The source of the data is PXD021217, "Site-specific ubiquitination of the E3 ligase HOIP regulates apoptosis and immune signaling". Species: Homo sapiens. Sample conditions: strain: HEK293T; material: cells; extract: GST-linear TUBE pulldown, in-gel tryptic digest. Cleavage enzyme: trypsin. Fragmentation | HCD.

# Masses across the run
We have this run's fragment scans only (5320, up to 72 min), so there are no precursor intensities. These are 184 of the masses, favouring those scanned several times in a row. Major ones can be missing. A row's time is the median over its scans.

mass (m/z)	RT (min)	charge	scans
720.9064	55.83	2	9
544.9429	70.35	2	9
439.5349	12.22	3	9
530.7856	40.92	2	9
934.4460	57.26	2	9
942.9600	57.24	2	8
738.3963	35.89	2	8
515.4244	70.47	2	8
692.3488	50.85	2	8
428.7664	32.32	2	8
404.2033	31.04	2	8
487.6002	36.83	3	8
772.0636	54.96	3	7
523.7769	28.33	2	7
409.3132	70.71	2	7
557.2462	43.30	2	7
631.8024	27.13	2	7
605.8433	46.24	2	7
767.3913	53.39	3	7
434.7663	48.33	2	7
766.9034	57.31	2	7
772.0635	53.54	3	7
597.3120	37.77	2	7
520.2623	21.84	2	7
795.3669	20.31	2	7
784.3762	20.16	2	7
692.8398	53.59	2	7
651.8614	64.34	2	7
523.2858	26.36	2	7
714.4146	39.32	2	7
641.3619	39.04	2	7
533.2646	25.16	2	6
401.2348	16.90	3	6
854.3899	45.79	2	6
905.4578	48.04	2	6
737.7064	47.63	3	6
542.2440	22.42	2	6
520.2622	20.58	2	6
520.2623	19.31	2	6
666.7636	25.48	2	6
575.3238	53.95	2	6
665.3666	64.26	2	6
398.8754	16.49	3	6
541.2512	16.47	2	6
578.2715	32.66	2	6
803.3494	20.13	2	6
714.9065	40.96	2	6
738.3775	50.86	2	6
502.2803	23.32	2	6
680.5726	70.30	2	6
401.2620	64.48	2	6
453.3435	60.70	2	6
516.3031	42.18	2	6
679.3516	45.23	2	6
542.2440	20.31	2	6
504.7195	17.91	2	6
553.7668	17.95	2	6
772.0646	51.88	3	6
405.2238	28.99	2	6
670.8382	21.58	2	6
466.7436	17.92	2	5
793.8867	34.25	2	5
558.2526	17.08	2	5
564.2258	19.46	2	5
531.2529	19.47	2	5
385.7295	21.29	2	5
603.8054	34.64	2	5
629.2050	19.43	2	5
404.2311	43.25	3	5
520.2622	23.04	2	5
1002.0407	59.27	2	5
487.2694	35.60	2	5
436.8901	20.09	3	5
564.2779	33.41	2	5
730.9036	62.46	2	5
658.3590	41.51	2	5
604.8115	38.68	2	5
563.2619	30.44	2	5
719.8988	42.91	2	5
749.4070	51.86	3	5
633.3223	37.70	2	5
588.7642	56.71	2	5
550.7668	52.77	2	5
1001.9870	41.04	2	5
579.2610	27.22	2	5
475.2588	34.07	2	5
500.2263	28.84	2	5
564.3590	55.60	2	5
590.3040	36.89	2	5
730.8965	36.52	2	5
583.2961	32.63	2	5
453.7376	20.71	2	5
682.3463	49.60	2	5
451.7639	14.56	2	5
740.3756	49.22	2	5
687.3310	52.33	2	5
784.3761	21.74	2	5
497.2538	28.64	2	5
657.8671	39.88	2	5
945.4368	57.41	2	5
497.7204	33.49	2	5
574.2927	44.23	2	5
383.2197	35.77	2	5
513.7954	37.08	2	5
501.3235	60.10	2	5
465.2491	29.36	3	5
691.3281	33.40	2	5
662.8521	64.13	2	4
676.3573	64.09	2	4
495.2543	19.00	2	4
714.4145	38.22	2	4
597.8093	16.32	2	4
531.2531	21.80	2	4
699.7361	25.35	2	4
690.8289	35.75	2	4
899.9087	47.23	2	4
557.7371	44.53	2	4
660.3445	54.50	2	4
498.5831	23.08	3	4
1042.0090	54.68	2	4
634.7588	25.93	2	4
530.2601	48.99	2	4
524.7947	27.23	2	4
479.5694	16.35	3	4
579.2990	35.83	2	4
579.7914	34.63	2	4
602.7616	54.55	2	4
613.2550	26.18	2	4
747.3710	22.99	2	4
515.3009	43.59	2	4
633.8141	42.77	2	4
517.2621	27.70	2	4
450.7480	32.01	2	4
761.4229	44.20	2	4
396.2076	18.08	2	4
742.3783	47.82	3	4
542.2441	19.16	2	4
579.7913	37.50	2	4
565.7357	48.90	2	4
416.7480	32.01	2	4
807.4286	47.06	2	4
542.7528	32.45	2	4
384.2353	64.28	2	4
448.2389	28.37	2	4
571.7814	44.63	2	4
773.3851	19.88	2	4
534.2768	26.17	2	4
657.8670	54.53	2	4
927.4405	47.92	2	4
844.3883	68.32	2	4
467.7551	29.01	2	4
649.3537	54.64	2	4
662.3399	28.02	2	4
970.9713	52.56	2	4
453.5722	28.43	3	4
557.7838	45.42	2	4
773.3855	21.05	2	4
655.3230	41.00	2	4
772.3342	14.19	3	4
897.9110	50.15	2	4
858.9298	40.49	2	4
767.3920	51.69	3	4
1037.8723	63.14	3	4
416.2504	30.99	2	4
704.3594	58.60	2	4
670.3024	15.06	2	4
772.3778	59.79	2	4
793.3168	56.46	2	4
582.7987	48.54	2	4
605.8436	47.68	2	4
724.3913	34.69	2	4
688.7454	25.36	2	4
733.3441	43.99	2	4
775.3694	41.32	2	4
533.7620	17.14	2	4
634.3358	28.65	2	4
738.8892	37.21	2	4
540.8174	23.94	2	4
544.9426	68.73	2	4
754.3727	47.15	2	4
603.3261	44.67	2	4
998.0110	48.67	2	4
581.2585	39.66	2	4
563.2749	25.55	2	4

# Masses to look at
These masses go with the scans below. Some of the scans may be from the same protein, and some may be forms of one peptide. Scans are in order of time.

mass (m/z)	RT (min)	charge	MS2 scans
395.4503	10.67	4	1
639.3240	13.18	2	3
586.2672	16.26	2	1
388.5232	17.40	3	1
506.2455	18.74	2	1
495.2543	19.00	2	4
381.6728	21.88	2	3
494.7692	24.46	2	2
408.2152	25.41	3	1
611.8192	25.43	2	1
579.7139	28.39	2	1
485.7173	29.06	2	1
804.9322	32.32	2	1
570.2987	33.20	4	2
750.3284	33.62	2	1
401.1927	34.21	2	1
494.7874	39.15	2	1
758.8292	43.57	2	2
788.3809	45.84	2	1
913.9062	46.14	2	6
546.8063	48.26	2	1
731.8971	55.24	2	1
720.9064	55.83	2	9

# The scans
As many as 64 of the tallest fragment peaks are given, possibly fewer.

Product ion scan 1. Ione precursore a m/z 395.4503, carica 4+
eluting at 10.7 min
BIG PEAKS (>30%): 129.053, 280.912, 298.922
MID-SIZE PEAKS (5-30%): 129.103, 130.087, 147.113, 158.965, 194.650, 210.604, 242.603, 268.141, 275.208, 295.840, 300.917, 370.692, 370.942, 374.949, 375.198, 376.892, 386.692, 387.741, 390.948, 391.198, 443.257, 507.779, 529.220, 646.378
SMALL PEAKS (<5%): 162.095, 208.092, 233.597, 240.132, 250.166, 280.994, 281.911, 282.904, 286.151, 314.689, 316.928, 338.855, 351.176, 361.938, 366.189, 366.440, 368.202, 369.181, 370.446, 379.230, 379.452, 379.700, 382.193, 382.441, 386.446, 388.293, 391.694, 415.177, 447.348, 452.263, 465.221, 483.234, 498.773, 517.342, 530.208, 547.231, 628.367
Leading candidate: ERM(+15.99)NEEKEELKK
P(correct): 99%
Source protein: TNFAIP3-interacting protein 1 (TNIP1, Q15025)
Interpreted peaks: 129.103 [y1-H2O], 130.087 [y1-NH3], 147.113 [y1], 194.650 [y3++], 208.092 [b3-H2O++], 250.166 [y4-H2O++], 268.141 [b2-H2O], 275.208 [y2], 286.151 [b2], 314.689 [y5-H2O++], 379.230 [y6-NH3++], 379.452 [precursor-CH4SO++++], 379.700 [precursor-CH4SO++++ M+1], 387.741 [y6++], 388.293 [y3], 390.948 [precursor-H2O++++], 391.198 [precursor-NH3++++], 415.177 [b3-H2O], 443.257 [y7-H2O++], 452.263 [y7++], 483.234 [b4-CH4SO], 507.779 [y8-H2O++], 529.220 [b4-H2O], 530.208 [b4-NH3], 547.231 [b4], 628.367 [y5-H2O], 646.378 [y5]

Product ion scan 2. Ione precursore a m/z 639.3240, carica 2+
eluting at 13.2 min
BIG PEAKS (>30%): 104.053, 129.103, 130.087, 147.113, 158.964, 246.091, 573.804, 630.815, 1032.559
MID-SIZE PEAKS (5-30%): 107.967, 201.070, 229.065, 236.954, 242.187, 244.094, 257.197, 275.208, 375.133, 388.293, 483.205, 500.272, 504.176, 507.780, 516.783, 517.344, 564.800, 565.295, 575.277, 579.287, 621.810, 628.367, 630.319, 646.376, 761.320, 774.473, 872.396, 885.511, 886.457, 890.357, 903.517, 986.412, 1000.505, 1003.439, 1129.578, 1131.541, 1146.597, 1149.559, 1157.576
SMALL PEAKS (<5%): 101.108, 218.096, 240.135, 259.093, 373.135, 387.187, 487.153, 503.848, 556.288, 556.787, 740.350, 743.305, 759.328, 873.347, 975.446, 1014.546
Against scan 1, this peptide measures about 301.14 Da lighter. Recurring here: that scan's y1, y2, y3 and y5. Moved by the same mass: scan 1's b4 to 246.091 (b2 here).
Leading candidate: MNEEKEELKK
P(correct): 99%
Source protein: TNFAIP3-interacting protein 1 (TNIP1, Q15025)
Interpreted peaks: 101.108 [K immonium], 104.053 [M immonium], 129.103 [y1-H2O], 130.087 [y1-NH3], 147.113 [y1], 218.096 [a2], 229.065 [b2-NH3], 242.187 [int. LK], 244.094 [int. NE], 246.091 [b2], 257.197 [y2-H2O], 259.093 [int. EE], 275.208 [y2], 373.135 [int. NEE], 375.133 [b3], 387.187 [int. EEK], 388.293 [y3], 487.153 [b4-NH3], 500.272 [int. KEEL], 504.176 [b4], 507.780 [y8-H2O++], 516.783 [y8++], 564.800 [y9-H2O++], 565.295 [y9-NH3++], 573.804 [y9++], 628.367 [y5-H2O], 630.319 [precursor-H2O++], 630.815 [precursor-NH3++], 646.376 [y5], 743.305 [b6-H2O], 761.320 [b6], 774.473 [y6], 885.511 [y7-H2O], 890.357 [b7], 903.517 [y7], 975.446 [a8], 986.412 [b8-NH3], 1003.439 [b8], 1014.546 [y8-H2O], 1032.559 [y8], 1129.578 [y9-NH3], 1131.541 [b9], 1146.597 [y9]

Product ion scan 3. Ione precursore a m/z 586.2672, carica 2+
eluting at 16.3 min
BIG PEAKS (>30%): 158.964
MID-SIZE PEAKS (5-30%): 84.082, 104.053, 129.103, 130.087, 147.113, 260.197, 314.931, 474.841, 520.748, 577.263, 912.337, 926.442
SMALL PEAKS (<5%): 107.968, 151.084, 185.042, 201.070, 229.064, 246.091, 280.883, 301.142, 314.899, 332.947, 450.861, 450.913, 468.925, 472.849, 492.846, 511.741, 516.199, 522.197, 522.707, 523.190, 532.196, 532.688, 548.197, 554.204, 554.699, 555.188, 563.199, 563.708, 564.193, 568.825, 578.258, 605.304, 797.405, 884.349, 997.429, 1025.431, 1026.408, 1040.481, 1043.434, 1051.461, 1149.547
Compared with scan 2, this peptide measures about 106.11 Da lighter. The peaks in common include scan 2's b2 and y1. Moved by the same mass, divided by the ion's charge: that scan's b9 to 1025.431 (b8 here), y7 to 797.405 (y6 here), y8 to 926.442 (y7 here), y9 to 1040.481 (y8 here), y9++ to 520.748 (y8++ here).
Leading candidate: MNEEKEELK with a sodium ion in place of a proton (+21.982 Da); the site is not settled
P(correct): 90%
Source protein: TNFAIP3-interacting protein 1 (TNIP1, Q15025)
Interpreted peaks: 84.082 [K-NH3 immonium], 104.053 [M immonium], 129.103 [y1-H2O], 130.087 [y1-NH3], 147.113 [y1], 229.064 [b2-NH3], 246.091 [b2], 260.197 [y2], 511.741 [y8-H2O++], 520.748 [y8++], 577.263 [precursor-H2O++], 797.405 [y6], 884.349 [a7], 912.337 [b7], 926.442 [y7], 997.429 [a8], 1025.431 [b8], 1040.481 [y8]

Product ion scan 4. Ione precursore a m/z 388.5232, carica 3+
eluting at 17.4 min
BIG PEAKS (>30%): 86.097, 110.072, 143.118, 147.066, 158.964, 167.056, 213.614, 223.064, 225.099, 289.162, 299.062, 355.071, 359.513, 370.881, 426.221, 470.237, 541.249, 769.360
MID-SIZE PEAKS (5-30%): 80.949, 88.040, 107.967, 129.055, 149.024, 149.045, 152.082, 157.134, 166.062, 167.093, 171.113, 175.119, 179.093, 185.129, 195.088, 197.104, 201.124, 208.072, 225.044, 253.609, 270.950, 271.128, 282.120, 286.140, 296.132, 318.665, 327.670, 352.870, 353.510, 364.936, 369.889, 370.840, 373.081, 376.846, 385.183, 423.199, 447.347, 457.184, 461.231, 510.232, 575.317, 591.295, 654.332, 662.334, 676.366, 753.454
Leading candidate: SHGIDLDHNR
P(correct): 99%
Source protein: Structural maintenance of chromosomes protein 4 (SMC4, Q9NTJ3)
Interpreted peaks: 86.097 [L/I immonium], 88.040 [D immonium], 110.072 [H immonium], 143.118 [int. GI-CO], 167.093 [int. HG-CO], 171.113 [int. GI], 175.119 [y1], 195.088 [int. HG], 197.104 [a2], 213.614 [y3++], 225.099 [b2], 271.128 [y4++], 282.120 [b3], 286.140 [int. GID], 289.162 [y2], 318.665 [y5-H2O++], 327.670 [y5++], 359.513 [y9+++], 385.183 [y6++], 423.199 [int. HGID], 426.221 [y3], 461.231 [y8-H2O++], 470.237 [y8++], 510.232 [b5], 541.249 [y4], 654.332 [y5], 769.360 [y6]

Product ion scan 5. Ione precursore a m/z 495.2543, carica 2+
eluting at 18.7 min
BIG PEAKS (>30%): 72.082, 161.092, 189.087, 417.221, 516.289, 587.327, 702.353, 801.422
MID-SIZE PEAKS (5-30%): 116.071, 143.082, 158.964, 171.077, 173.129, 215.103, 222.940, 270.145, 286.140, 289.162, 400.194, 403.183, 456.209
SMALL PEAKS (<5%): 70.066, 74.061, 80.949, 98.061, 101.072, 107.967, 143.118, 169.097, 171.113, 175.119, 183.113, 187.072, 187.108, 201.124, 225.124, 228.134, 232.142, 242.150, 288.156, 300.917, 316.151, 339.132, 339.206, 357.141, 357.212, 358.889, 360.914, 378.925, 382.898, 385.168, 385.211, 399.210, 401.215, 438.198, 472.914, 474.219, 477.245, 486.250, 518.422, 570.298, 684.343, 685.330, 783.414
Leading candidate: STVDAVQGGR
P(correct): 99%
Source protein: E3 ubiquitin-protein ligase RNF31 (RNF31, Q96EP0)
Interpreted peaks: 72.082 [V immonium], 74.061 [T immonium], 101.072 [Q immonium], 143.118 [int. AV-CO], 161.092 [a2], 171.077 [b2-H2O], 171.113 [int. AV], 173.129 [int. TV-CO], 175.119 [y1], 183.113 [int. TV-H2O], 187.072 [int. DA], 187.108 [int. VD-CO], 189.087 [b2], 201.124 [int. TV], 215.103 [int. VD], 228.134 [int. VQ], 232.142 [y2], 270.145 [b3-H2O], 286.140 [int. VDA], 288.156 [b3], 289.162 [y3], 316.151 [int. TVD], 385.168 [b4-H2O], 385.211 [int. VDAV], 399.210 [y4-H2O], 400.194 [y4-NH3], 401.215 [y8++], 403.183 [b4], 417.221 [y4], 456.209 [b5-H2O], 474.219 [b5], 486.250 [precursor-H2O++], 516.289 [y5], 570.298 [y6-NH3], 587.327 [y6], 684.343 [y7-H2O], 685.330 [y7-NH3], 702.353 [y7], 783.414 [y8-H2O], 801.422 [y8]

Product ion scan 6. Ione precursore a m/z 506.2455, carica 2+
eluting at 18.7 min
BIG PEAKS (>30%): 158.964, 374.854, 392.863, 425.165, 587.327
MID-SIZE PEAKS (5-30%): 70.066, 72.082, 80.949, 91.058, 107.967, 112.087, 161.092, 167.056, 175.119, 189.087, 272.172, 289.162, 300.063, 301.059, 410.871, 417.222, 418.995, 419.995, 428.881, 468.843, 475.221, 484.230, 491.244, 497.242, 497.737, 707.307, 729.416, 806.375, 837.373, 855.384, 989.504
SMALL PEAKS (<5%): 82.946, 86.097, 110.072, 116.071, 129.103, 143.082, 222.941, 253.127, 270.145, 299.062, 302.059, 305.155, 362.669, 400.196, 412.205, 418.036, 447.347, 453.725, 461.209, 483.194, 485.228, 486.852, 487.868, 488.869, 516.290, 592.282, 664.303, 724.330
Compared with scan 5, this peptide measures about 21.98 Da heavier. Shared peaks include scan 5's b2, y1, y3, y4, y5 and y6. Shifted by that mass, divided by the ion's charge: that scan's b4 to 425.165, y7 to 724.330, y8++ to 412.205.
Leading candidate: STVDAVQGGR and a sodium ion in place of a proton (+21.982 Da), position not fixed by the fragments
P(correct): 90%
Source protein: E3 ubiquitin-protein ligase RNF31 (RNF31, Q96EP0)
Interpreted peaks: 72.082 [V immonium], 112.087 [R-NH3 immonium], 161.092 [a2], 175.119 [y1], 189.087 [b2], 270.145 [b3-H2O], 289.162 [y3], 362.669 [y7++], 400.196 [y4-NH3], 412.205 [y8++], 417.222 [y4], 425.165 [b4], 453.725 [y9-H2O++], 497.242 [precursor-H2O++], 497.737 [precursor-NH3++], 516.290 [y5], 587.327 [y6], 707.307 [y7-NH3], 724.330 [y7], 806.375 [y8-NH3], 837.373 [b9]

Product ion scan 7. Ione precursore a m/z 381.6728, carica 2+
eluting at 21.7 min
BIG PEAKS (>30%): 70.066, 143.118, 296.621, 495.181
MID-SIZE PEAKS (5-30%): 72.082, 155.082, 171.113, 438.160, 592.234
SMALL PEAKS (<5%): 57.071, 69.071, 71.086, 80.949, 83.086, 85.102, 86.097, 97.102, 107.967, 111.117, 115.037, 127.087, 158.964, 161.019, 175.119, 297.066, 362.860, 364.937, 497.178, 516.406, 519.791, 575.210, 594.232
Leading candidate: AVPGGGC[+45.9877]R
P(correct): 90%
Source protein: E3 ubiquitin-protein ligase RNF31 (RNF31, Q96EP0)
Interpreted peaks: 70.066 [P immonium], 72.082 [V immonium], 127.087 [int. PG-CO], 143.118 [a2], 155.082 [int. PG], 171.113 [b2], 175.119 [y1], 296.621 [y6++], 438.160 [y4], 495.181 [y5], 575.210 [y6-NH3], 592.234 [y6]

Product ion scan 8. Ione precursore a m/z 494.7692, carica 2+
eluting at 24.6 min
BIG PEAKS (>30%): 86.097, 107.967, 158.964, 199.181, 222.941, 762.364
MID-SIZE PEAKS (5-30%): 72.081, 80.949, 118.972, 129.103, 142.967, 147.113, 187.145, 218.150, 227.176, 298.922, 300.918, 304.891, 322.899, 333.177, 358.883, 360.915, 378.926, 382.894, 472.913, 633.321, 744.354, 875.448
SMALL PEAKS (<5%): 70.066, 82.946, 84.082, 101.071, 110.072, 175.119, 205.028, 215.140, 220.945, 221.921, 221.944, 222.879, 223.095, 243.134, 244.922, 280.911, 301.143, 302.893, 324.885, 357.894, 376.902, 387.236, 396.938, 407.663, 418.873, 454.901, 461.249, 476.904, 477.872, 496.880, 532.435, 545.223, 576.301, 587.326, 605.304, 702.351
Leading candidate: ILEGSGVDAK
P(correct): 99%
Source protein: TRPM8 channel-associated factor 1 (TCAF1, Q9Y4C2)
Interpreted peaks: 72.081 [V immonium], 84.082 [K-NH3 immonium], 86.097 [L/I immonium], 129.103 [y1-H2O], 147.113 [y1], 199.181 [a2], 218.150 [y2], 227.176 [b2], 333.177 [y3], 576.301 [y6], 633.321 [y7], 744.354 [y8-H2O], 762.364 [y8], 875.448 [y9]

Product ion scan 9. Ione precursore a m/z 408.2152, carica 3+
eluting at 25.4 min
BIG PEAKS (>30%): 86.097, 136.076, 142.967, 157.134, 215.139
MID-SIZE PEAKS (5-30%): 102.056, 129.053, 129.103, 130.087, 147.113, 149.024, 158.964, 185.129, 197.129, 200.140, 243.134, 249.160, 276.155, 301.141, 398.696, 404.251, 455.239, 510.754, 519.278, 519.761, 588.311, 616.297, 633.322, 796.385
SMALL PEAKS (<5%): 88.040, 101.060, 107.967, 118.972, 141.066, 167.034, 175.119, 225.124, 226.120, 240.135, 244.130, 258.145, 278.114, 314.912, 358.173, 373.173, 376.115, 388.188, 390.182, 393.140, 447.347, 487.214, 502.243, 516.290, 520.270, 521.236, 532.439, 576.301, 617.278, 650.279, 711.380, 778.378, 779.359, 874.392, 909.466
Leading candidate: AIELYNDKEK
P(correct): 99%
Source protein: Ubiquitin thioesterase otulin (OTULIN, Q96BN8)
Interpreted peaks: 86.097 [L/I immonium], 88.040 [D immonium], 102.056 [E immonium], 129.103 [y1-H2O], 130.087 [y1-NH3], 136.076 [Y immonium], 147.113 [y1], 157.134 [a2], 185.129 [b2], 215.139 [int. IE-CO], 225.124 [int. IE-H2O], 243.134 [int. IE], 244.130 [int. DK], 258.145 [y2-H2O], 276.155 [y2], 278.114 [int. YN], 358.173 [int. NDK], 373.173 [int. DKE], 390.182 [y6-NH3++], 393.140 [int. YND], 398.696 [y6++], 404.251 [y3], 455.239 [y7++], 487.214 [int. NDKE], 510.754 [y8-H2O++], 519.278 [y4], 519.761 [y8++], 521.236 [int. YNDK], 576.301 [y9++], 616.297 [y5-NH3], 633.322 [y5], 778.378 [y6-H2O], 779.359 [y6-NH3], 796.385 [y6], 909.466 [y7]

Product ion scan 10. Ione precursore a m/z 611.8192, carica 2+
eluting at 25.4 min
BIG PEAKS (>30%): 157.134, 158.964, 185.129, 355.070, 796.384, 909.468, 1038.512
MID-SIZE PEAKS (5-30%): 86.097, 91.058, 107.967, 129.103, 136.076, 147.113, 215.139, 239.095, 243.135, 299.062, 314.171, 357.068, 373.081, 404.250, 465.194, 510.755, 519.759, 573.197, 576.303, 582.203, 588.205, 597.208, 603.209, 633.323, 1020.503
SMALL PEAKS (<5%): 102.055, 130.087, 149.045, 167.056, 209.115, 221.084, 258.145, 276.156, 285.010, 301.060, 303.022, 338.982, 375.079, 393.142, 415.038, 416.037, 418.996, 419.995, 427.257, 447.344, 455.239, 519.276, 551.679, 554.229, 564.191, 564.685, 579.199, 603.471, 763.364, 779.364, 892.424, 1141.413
The same neutral mass as scan 9, in a different charge state and at about the same time. Shared peaks include scan 9's y3, y4, y5, y6, y7, y7++, y8++ and y9++.
Leading candidate: AIELYNDKEK
P(correct): 99%
Source protein: Ubiquitin thioesterase otulin (OTULIN, Q96BN8)
Interpreted peaks: 86.097 [L/I immonium], 102.055 [E immonium], 129.103 [y1-H2O], 130.087 [y1-NH3], 136.076 [Y immonium], 147.113 [y1], 157.134 [a2], 185.129 [b2], 215.139 [int. IE-CO], 243.135 [int. IE], 258.145 [y2-H2O], 276.156 [y2], 314.171 [b3], 393.142 [int. YND], 404.250 [y3], 427.257 [b4], 455.239 [y7++], 510.755 [y8-H2O++], 519.276 [y4], 519.759 [y8++], 576.303 [y9++], 633.323 [y5], 779.364 [y6-NH3], 796.384 [y6], 909.468 [y7], 1020.503 [y8-H2O], 1038.512 [y8]

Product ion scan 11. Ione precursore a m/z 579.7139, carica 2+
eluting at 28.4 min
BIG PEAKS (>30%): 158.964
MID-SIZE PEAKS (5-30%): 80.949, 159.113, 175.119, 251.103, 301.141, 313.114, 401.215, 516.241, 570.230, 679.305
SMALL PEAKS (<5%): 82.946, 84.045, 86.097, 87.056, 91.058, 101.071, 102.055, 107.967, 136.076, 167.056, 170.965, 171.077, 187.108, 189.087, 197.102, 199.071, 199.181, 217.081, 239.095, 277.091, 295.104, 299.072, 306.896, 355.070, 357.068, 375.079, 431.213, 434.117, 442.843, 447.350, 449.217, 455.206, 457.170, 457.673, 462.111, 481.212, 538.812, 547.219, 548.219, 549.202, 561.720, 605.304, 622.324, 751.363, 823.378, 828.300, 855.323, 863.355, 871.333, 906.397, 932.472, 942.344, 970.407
Leading candidate: ESNC[+45.9877]YDPER
P(correct): 90%
Source protein: Clathrin heavy chain 1 (CLTC, Q00610)
Interpreted peaks: 84.045 [E-H2O immonium], 87.056 [N immonium], 102.055 [a1], 136.076 [Y immonium], 175.119 [y1], 189.087 [a2], 199.071 [b2-H2O], 217.081 [b2], 313.114 [b3-H2O], 401.215 [y3], 462.111 [b4-H2O], 516.241 [y4], 679.305 [y5], 828.300 [y6], 942.344 [y7]

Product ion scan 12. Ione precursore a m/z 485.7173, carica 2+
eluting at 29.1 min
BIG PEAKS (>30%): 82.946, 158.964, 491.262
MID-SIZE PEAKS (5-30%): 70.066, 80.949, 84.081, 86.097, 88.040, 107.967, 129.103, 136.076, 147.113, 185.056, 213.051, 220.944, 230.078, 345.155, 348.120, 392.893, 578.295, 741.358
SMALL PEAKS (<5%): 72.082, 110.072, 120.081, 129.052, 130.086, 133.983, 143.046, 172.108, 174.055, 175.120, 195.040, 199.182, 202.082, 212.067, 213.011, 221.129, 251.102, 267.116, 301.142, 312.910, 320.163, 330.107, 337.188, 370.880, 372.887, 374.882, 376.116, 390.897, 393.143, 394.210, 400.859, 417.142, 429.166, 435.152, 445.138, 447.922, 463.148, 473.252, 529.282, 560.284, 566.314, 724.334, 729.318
Leading candidate: DNYSPGW(+3.99)K
P(correct): 90%
Source protein: Bifunctional glutamate/proline--tRNA ligase (EPRS1, P07814)
Interpreted peaks: 70.066 [P immonium], 84.081 [K-NH3 immonium], 88.040 [a1], 129.103 [y1-H2O], 130.086 [y1-NH3], 136.076 [Y immonium], 147.113 [y1], 202.082 [a2], 212.067 [b2-H2O], 213.051 [b2-NH3], 230.078 [b2], 320.163 [y2-NH3], 337.188 [y2], 345.155 [int. PGW(+3.99)], 376.116 [b3-NH3], 393.143 [b3], 394.210 [y3], 463.148 [b4-NH3], 473.252 [y4-H2O], 491.262 [y4], 560.284 [y5-H2O], 578.295 [y5], 724.334 [y6-NH3], 741.358 [y6]

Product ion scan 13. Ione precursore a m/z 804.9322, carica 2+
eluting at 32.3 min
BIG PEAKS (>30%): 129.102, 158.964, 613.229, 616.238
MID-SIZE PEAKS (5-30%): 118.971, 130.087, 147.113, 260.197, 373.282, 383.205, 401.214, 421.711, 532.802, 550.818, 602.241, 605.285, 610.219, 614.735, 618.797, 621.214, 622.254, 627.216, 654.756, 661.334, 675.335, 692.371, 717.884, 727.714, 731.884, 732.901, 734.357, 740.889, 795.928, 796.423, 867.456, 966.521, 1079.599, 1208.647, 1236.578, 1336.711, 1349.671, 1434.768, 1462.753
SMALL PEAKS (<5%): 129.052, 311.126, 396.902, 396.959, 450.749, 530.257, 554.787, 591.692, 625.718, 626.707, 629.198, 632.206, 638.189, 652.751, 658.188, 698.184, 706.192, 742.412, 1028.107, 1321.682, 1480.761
Leading candidate: KENKELTLENQIK, carrying a sodium ion in place of a proton (+21.982 Da) at an undetermined site
P(correct): 40%
Could also be: none of these [60%]
Source protein: Probable JmjC domain-containing histone demethylation protein 2C (JMJD1C, Q15652), if the peptide is right
Interpreted peaks: 129.102 [y1-H2O], 130.087 [y1-NH3], 147.113 [y1], 260.197 [y2], 675.335 [b11++], 731.884 [b12++], 740.889 [y12++], 742.412 [b6], 795.928 [precursor-H2O++], 796.423 [precursor-NH3++], 867.456 [y7], 1321.682 [a11], 1349.671 [b11], 1462.753 [b12], 1480.761 [y12]

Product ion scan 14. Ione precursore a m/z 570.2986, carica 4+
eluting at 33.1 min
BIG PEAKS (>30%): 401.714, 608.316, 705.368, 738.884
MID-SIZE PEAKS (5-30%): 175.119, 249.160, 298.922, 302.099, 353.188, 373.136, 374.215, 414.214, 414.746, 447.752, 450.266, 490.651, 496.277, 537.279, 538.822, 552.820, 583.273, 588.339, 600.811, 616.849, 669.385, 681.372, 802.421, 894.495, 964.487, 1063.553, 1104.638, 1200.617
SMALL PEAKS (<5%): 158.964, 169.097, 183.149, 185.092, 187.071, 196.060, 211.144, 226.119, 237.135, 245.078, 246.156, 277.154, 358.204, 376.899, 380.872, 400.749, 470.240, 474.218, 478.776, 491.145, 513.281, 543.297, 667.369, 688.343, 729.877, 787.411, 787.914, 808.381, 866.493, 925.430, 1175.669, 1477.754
Leading candidate: YLHVRPQPLAGEDPPAYQAR
P(correct): 99%
Source protein: E3 ubiquitin-protein ligase RNF31 (RNF31, Q96EP0)
Interpreted peaks: 169.097 [int. PA], 175.119 [y1], 183.149 [int. PL-CO], 187.071 [int. GE], 211.144 [int. PL], 226.119 [int. PQ], 237.135 [int. HV], 245.078 [int. ED], 246.156 [y2], 249.160 [a2], 277.154 [b2], 302.099 [int. GED], 353.188 [y6++], 373.136 [int. AGED], 374.215 [y3], 401.714 [y7++], 414.214 [b3], 447.752 [b7++], 496.277 [b8++], 513.281 [b4], 537.279 [y4], 552.820 [b9++], 583.273 [int. PLAGED], 588.339 [b10++], 608.316 [y5], 616.849 [b11++], 669.385 [b5], 681.372 [b12++], 688.343 [y6-NH3], 705.368 [y6], 729.877 [b13-H2O++], 738.884 [b13++], 787.411 [b14++], 787.914 [b14++ M+1], 802.421 [y7], 894.495 [b7], 1104.638 [b9], 1175.669 [b10]

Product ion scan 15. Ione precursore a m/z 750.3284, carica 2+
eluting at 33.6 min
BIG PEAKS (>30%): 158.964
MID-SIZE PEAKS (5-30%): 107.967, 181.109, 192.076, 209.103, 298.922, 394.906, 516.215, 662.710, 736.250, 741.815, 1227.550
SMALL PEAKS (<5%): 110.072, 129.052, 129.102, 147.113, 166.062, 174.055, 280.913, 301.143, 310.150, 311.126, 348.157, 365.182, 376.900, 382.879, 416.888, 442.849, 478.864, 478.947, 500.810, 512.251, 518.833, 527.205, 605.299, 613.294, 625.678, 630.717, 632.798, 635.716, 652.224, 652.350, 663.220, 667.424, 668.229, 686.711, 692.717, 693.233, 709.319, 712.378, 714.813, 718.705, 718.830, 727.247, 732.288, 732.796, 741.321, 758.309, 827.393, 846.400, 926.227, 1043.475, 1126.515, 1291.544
Leading candidate: AHTM(+15.99)TDDVTFW(+31.99)K
P(correct): 90%
Source protein: Clathrin heavy chain 1 (CLTC, Q00610)
Interpreted peaks: 110.072 [H immonium], 129.102 [y1-H2O], 147.113 [y1], 181.109 [a2], 209.103 [b2], 310.150 [b3], 348.157 [y2-NH3], 365.182 [y2], 512.251 [y3], 613.294 [y4], 714.813 [y11++], 741.321 [precursor-H2O++], 741.815 [precursor-NH3++], 827.393 [y6], 1043.475 [y8], 1227.550 [y10-CH4SO], 1291.544 [y10]

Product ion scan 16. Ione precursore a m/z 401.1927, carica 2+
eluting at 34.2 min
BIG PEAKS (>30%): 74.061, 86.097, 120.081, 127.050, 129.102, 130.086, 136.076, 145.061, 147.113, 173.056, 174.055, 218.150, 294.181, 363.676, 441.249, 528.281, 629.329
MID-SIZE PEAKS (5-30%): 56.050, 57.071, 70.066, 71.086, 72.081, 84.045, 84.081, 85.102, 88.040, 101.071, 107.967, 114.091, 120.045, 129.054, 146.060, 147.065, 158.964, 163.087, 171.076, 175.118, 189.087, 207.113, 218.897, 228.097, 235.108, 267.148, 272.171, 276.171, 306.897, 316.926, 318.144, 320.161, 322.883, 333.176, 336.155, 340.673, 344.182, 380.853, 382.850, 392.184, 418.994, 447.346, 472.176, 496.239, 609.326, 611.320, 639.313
Leading candidate: GDTSFFK
P(correct): 99%
Source protein: TRPM8 channel-associated factor 1 (TCAF1, Q9Y4C2)
Interpreted peaks: 74.061 [T immonium], 84.081 [K-NH3 immonium], 88.040 [D immonium], 120.081 [F immonium], 129.102 [y1-H2O], 130.086 [y1-NH3], 145.061 [a2], 147.113 [y1], 173.056 [b2], 276.171 [y2-H2O], 294.181 [y2], 318.144 [int. TSF-H2O], 336.155 [int. TSF], 363.676 [y6-H2O++], 392.184 [precursor-H2O++], 441.249 [y3], 528.281 [y4], 611.320 [y5-H2O], 629.329 [y5]

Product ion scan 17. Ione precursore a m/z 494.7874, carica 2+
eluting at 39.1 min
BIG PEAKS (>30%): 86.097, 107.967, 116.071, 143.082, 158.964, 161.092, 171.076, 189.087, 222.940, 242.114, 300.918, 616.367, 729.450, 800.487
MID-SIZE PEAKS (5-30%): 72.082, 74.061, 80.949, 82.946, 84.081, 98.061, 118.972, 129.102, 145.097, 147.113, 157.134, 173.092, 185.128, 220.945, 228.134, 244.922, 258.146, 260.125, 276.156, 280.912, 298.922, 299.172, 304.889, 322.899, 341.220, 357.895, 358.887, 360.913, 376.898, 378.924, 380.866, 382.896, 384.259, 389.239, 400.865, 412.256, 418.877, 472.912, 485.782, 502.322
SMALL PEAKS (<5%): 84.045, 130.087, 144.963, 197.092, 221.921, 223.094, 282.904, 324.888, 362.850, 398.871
Leading candidate: STALNILEK
P(correct): 99%
Source protein: E3 ubiquitin-protein ligase RNF31 (RNF31, Q96EP0)
Interpreted peaks: 74.061 [T immonium], 84.045 [E-H2O immonium], 84.081 [K-NH3 immonium], 86.097 [L/I immonium], 129.102 [y1-H2O], 130.087 [y1-NH3], 147.113 [y1], 161.092 [a2], 171.076 [b2-H2O], 189.087 [b2], 242.114 [b3-H2O], 258.146 [y2-H2O], 260.125 [b3], 276.156 [y2], 299.172 [int. ALN], 341.220 [int. LNI], 389.239 [y3], 412.256 [int. ALNI], 485.782 [precursor-H2O++], 502.322 [y4], 616.367 [y5], 729.450 [y6], 800.487 [y7]

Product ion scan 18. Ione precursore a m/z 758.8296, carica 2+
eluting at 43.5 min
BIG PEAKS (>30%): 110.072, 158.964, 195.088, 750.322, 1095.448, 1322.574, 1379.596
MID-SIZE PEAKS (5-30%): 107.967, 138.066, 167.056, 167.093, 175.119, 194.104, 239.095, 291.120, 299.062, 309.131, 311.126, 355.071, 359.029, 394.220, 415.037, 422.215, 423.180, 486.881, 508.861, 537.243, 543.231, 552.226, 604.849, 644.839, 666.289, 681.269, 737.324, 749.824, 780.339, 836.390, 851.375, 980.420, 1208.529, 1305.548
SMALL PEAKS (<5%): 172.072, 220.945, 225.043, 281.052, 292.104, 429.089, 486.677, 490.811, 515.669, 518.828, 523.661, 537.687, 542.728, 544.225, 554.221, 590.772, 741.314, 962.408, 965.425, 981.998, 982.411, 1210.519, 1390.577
Leading candidate: HGNLDEAVEEC[+45.9877]VR
P(correct): 90%
Source protein: E3 ubiquitin-protein ligase RNF31 (RNF31, Q96EP0)
Interpreted peaks: 110.072 [H immonium], 167.093 [a2], 172.072 [int. GN], 175.119 [y1], 195.088 [b2], 291.120 [b3-H2O], 292.104 [b3-NH3], 309.131 [b3], 394.220 [a4], 422.215 [b4], 423.180 [y3], 537.243 [b5], 552.226 [y4], 666.289 [b6], 681.269 [y5], 737.324 [b7], 749.824 [precursor-H2O++], 750.322 [precursor-NH3++], 780.339 [y6], 836.390 [b8], 851.375 [y7], 962.408 [y8-H2O], 965.425 [b9], 980.420 [y8], 1095.448 [y9], 1208.529 [y10], 1305.548 [y11-NH3], 1322.574 [y11], 1379.596 [y12]

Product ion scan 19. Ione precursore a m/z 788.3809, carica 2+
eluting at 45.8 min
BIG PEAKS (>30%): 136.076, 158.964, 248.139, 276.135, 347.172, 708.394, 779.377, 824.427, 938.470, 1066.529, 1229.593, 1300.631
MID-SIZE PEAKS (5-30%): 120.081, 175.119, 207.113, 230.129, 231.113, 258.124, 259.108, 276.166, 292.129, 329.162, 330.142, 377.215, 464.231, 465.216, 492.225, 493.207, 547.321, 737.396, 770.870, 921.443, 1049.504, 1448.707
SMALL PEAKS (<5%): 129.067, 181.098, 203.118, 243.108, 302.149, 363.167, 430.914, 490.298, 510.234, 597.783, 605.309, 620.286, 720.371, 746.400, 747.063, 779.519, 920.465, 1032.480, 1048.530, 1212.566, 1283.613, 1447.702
Leading candidate: QFAYQNSW(+3.99)GLTTR
P(correct): 90%
Source protein: Bifunctional glutamate/proline--tRNA ligase (EPRS1, P07814)
Interpreted peaks: 120.081 [F immonium], 136.076 [Y immonium], 175.119 [y1], 243.108 [int. QN], 248.139 [a2], 258.124 [b2-H2O], 259.108 [b2-NH3], 276.135 [b2], 276.166 [y2], 292.129 [int. YQ], 329.162 [b3-H2O], 330.142 [b3-NH3], 347.172 [b3], 363.167 [int. AYQ], 377.215 [y3], 490.298 [y4], 492.225 [b4-H2O], 493.207 [b4-NH3], 510.234 [b4], 547.321 [y5], 620.286 [b5-H2O], 720.371 [y6-NH3], 737.396 [y6], 779.377 [precursor-H2O++], 824.427 [y7], 920.465 [y8-H2O], 921.443 [y8-NH3], 938.470 [y8], 1049.504 [y9-NH3], 1066.529 [y9], 1212.566 [y10-NH3], 1229.593 [y10], 1283.613 [y11-NH3], 1300.631 [y11], 1447.702 [y12], 1448.707 [y12 M+1]

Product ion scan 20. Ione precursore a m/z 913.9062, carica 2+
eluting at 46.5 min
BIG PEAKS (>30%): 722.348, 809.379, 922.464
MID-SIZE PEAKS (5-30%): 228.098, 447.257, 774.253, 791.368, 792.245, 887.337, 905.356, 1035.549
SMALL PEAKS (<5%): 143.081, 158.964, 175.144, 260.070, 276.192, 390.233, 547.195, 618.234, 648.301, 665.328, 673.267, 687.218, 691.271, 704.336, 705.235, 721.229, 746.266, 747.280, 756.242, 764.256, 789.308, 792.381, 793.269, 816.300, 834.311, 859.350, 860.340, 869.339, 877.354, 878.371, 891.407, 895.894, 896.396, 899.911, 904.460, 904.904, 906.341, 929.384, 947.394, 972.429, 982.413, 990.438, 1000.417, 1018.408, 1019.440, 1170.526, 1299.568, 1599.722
Leading candidate: none found

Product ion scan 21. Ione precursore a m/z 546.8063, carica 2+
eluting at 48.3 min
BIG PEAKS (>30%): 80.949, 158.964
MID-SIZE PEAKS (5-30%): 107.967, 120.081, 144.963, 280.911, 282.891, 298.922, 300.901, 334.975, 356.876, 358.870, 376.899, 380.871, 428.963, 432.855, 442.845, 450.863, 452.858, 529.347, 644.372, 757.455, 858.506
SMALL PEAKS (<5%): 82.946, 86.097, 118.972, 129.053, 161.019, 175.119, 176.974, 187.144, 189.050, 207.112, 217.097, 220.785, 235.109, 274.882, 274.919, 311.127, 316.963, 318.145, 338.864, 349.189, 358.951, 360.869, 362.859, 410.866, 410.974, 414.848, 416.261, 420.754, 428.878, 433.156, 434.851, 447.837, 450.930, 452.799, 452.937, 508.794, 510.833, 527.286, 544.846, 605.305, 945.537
Leading candidate: FSTLDIQLR
P(correct): 90%
Source protein: E3 ubiquitin-protein ligase RNF31 (RNF31, Q96EP0)
Interpreted peaks: 86.097 [L/I immonium], 120.081 [F immonium], 175.119 [y1], 207.112 [a2], 217.097 [b2-H2O], 235.109 [b2], 318.145 [b3-H2O], 416.261 [y3], 420.754 [y7-H2O++], 529.347 [y4], 644.372 [y5], 757.455 [y6], 858.506 [y7], 945.537 [y8]

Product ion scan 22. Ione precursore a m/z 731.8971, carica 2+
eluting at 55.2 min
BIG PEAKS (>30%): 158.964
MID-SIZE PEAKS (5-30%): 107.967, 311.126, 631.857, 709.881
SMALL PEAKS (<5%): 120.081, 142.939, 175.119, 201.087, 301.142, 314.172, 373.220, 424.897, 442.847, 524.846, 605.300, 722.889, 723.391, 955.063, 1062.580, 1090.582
Leading candidate: AELALSLLQETPR + a sodium ion in place of a proton (+21.982 Da) (site open)
P(correct): 40%
Could also be: none of these [60%]
Source protein: E3 ubiquitin-protein ligase RNF31 (RNF31, Q96EP0), if the peptide is right
Interpreted peaks: 175.119 [y1], 201.087 [b2], 314.172 [b3], 373.220 [y3], 631.857 [y11++], 722.889 [precursor-H2O++], 723.391 [precursor-NH3++], 1062.580 [a10], 1090.582 [b10]

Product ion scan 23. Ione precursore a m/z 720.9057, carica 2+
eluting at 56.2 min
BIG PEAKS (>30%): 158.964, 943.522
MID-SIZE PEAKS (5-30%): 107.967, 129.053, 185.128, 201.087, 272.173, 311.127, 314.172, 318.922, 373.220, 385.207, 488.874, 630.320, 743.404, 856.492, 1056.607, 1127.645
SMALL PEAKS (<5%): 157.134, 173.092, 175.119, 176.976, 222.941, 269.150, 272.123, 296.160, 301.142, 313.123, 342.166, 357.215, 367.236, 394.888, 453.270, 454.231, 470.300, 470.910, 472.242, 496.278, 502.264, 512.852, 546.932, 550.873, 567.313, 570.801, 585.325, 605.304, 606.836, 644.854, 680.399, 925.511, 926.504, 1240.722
Leading candidate: AELALSLLQETPR
P(correct): 99%
Source protein: E3 ubiquitin-protein ligase RNF31 (RNF31, Q96EP0)
Interpreted peaks: 157.134 [int. LA-CO], 173.092 [a2], 175.119 [y1], 185.128 [int. LA], 201.087 [b2], 272.173 [y2], 296.160 [b3-H2O], 314.172 [b3], 357.215 [a4], 373.220 [y3], 385.207 [b4], 472.242 [int. LQET], 502.264 [y4], 567.313 [b6-H2O], 585.325 [b6], 630.320 [y5], 680.399 [b7-H2O], 743.404 [y6], 856.492 [y7], 925.511 [y8-H2O], 926.504 [y8-NH3], 943.522 [y8], 1056.607 [y9], 1127.645 [y10], 1240.722 [y11]

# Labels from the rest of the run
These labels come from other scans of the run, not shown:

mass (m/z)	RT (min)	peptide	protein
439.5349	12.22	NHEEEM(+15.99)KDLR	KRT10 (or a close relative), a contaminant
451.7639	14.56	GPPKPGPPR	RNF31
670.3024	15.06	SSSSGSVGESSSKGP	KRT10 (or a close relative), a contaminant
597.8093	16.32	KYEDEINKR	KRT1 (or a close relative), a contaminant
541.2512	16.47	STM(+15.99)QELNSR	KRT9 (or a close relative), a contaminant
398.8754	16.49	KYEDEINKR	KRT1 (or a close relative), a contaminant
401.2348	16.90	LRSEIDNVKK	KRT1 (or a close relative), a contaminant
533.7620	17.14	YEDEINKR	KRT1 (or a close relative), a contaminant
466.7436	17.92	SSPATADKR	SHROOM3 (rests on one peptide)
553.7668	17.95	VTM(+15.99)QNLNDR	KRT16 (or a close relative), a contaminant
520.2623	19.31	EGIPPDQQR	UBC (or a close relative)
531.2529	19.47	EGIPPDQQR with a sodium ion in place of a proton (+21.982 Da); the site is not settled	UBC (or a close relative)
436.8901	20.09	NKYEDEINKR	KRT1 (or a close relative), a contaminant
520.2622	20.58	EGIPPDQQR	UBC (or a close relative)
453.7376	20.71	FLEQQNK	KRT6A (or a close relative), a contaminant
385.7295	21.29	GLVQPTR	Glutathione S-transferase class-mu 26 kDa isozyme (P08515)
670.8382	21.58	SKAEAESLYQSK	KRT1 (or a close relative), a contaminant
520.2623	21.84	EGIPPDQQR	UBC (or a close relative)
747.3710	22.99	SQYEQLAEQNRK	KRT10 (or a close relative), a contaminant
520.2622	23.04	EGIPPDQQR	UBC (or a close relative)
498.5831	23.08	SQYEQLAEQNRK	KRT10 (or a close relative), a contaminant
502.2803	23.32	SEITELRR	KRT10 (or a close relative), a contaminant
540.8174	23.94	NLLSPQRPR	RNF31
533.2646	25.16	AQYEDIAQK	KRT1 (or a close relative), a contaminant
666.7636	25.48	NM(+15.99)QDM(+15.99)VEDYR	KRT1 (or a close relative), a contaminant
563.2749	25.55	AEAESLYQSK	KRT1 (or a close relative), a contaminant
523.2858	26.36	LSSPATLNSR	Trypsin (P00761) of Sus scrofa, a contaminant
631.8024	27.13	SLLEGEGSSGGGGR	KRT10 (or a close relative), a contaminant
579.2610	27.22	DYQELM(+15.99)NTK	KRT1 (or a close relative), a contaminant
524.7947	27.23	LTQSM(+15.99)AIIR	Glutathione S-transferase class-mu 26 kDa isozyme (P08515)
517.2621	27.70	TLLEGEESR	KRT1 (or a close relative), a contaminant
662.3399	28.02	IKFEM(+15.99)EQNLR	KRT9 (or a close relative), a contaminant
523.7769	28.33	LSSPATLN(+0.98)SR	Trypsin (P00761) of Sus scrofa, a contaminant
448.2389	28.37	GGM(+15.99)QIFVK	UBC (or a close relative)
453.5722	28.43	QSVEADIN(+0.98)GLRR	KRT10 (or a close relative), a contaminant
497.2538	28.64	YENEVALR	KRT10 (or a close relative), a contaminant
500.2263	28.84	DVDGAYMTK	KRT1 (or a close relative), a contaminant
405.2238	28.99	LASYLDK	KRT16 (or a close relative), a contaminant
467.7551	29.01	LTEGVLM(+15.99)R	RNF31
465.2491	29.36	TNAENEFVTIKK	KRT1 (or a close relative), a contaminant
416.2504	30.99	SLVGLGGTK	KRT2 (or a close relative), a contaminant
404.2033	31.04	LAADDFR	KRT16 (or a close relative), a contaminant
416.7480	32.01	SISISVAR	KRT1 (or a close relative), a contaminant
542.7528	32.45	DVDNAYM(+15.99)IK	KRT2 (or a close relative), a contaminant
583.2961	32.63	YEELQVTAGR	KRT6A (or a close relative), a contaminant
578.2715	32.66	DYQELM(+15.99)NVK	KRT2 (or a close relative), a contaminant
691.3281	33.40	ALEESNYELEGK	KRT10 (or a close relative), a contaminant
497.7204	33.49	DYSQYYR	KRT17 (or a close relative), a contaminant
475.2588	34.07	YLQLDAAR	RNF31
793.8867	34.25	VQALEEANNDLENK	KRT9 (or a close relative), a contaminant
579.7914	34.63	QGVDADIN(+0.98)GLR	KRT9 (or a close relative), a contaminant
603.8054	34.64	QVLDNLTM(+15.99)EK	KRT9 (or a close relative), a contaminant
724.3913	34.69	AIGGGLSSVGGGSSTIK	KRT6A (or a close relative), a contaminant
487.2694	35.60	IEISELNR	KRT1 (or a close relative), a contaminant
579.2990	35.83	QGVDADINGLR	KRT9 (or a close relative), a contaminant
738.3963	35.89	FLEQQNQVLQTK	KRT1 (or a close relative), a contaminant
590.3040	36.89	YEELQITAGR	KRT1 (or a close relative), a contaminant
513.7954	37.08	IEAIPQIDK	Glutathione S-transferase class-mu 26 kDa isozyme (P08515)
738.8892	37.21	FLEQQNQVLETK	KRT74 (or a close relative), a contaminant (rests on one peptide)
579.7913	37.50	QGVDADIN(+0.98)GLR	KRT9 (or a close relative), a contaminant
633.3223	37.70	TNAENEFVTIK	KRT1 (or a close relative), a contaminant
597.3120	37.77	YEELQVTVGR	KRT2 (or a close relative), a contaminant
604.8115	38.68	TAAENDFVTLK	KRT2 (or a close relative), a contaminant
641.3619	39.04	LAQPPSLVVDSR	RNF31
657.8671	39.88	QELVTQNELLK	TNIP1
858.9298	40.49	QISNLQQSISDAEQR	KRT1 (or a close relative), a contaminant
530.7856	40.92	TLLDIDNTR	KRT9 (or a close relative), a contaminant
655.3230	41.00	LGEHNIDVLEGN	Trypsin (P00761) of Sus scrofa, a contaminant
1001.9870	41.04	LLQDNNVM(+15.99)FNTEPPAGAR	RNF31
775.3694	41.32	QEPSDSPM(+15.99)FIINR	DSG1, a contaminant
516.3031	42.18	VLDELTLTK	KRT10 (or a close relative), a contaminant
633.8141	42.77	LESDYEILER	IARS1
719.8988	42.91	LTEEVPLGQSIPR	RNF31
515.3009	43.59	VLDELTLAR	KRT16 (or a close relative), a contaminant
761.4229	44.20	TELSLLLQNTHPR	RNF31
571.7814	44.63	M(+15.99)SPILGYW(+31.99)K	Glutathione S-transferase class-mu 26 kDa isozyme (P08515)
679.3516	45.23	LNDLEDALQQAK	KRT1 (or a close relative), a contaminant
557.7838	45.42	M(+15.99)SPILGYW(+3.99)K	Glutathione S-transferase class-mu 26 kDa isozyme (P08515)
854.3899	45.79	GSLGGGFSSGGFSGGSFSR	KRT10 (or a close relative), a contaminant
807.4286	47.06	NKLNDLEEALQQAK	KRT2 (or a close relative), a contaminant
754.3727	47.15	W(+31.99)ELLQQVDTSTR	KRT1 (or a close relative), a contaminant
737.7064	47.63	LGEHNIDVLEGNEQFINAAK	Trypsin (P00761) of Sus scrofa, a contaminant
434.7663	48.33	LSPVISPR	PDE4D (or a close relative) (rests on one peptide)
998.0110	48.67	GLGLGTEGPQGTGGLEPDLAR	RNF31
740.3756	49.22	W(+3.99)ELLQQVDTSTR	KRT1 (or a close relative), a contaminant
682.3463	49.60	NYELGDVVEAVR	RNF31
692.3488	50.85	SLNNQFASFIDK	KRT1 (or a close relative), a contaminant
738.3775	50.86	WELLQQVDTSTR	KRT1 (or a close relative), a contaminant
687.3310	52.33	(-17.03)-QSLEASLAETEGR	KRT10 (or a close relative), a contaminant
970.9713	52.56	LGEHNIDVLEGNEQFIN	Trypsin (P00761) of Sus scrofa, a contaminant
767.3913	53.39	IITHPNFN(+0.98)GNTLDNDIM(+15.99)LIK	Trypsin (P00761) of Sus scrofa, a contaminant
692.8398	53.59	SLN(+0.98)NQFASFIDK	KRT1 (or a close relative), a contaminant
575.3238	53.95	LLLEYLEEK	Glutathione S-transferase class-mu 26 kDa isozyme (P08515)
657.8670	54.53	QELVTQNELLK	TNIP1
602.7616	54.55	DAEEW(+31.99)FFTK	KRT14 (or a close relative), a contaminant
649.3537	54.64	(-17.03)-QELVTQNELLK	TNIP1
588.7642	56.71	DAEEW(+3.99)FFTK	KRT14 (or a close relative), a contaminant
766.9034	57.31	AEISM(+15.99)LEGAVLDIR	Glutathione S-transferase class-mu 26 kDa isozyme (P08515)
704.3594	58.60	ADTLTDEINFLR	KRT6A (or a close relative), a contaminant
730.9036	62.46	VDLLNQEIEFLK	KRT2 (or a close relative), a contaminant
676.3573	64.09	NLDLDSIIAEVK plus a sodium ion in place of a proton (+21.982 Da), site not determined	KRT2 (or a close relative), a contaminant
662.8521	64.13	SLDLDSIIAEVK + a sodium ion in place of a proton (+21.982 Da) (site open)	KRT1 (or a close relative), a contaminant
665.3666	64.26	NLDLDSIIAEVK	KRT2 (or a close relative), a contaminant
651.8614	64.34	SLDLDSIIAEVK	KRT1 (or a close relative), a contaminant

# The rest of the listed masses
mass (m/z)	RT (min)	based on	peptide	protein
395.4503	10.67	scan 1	ERM(+15.99)NEEKEELKK	TNIP1
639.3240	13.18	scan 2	MNEEKEELKK	TNIP1
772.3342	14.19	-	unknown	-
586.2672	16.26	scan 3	MNEEKEELK, carrying a sodium ion in place of a proton (+21.982 Da) at an undetermined site	TNIP1
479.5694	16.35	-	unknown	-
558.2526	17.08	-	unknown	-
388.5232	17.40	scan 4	SHGIDLDHNR	SMC4
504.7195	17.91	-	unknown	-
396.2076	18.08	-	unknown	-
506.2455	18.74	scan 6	STVDAVQGGR with a sodium ion in place of a proton (+21.982 Da); the site is not settled	RNF31
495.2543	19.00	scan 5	STVDAVQGGR	RNF31
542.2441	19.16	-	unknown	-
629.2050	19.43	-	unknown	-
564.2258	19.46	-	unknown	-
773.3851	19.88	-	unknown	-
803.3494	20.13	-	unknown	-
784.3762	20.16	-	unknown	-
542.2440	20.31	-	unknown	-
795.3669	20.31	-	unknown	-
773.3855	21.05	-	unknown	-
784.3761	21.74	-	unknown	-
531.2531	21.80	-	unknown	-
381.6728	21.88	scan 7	AVPGGGC[+45.9877]R	RNF31
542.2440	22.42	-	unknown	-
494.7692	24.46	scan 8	ILEGSGVDAK	TCAF1
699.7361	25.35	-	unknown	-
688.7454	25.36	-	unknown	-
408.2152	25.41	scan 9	AIELYNDKEK	OTULIN
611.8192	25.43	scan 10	AIELYNDKEK	OTULIN
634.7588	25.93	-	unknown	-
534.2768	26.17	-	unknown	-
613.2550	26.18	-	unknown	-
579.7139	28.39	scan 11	ESNC[+45.9877]YDPER	CLTC
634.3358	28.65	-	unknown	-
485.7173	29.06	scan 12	DNYSPGW(+3.99)K	EPRS1
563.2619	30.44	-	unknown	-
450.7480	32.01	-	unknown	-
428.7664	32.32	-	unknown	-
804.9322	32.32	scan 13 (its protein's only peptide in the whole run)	KENKELTLENQIK + a sodium ion in place of a proton (+21.982 Da) (site open) (only a guess)	JMJD1C, if the peptide is right (rests on one peptide)
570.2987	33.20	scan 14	YLHVRPQPLAGEDPPAYQAR	RNF31
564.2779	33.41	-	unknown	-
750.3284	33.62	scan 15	AHTM(+15.99)TDDVTFW(+31.99)K	CLTC
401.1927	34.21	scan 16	GDTSFFK	TCAF1
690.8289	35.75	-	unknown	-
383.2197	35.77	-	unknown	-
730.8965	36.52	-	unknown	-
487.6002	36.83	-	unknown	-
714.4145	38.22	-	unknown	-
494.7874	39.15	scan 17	STALNILEK	RNF31
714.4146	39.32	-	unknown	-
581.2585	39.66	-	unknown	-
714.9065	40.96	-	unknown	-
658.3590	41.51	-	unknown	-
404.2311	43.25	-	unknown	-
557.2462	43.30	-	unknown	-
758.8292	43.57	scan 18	HGNLDEAVEEC[+45.9877]VR	RNF31
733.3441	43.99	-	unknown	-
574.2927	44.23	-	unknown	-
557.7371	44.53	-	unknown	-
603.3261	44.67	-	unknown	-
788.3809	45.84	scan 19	QFAYQNSW(+3.99)GLTTR	EPRS1
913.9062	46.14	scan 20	unknown	-
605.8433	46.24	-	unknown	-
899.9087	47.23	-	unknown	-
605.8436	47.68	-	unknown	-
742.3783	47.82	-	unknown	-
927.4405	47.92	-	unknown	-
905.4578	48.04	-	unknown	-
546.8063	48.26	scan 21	FSTLDIQLR	RNF31
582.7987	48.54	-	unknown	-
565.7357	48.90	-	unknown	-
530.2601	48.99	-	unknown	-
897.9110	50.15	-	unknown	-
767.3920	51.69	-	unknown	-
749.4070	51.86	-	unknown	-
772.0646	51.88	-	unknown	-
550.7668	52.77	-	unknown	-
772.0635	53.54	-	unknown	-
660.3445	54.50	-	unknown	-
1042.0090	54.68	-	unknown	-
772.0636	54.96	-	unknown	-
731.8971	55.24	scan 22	AELALSLLQETPR with a sodium ion in place of a proton (+21.982 Da) (unlocalised) (only a guess)	RNF31, if the peptide is right
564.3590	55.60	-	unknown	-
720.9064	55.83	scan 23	AELALSLLQETPR	RNF31
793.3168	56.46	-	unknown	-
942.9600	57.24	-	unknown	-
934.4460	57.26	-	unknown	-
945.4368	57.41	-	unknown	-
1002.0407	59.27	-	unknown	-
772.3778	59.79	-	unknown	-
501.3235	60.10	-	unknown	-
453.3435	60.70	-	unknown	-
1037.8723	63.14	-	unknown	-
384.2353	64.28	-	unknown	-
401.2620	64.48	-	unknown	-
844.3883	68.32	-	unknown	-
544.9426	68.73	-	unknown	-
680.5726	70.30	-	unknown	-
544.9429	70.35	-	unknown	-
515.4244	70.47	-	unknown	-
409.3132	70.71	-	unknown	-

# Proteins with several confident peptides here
- Scans 1, 2 and 3: 3 peptides of TNFAIP3-interacting protein 1 (TNIP1, Q15025). These scans cover residues 481-492 of its 636 residues.
- Scans 5, 6, 7, 14, 17, 18, 21 and 23: 7 peptides of E3 ubiquitin-protein ligase RNF31 (RNF31, Q96EP0). These scans cover residues 73-81, 107-116, 562-574, 659-671, 762-770, 963-970 and 1033-1052 of its 1072 residues. Scan 22 may belong here too.
- Scans 8 and 16: 2 peptides of TRPM8 channel-associated factor 1 (TCAF1, Q9Y4C2). These scans cover residues 104-113 and 188-194 of its 921 residues.
- Scans 11 and 15: 2 peptides of Clathrin heavy chain 1 (CLTC, Q00610). These scans cover residues 101-112 and 750-758 of its 1675 residues.
- Scans 12 and 19: 2 peptides of Bifunctional glutamate/proline--tRNA ligase (EPRS1, P07814). These scans cover residues 1266-1278 and 1347-1354 of its 1512 residues.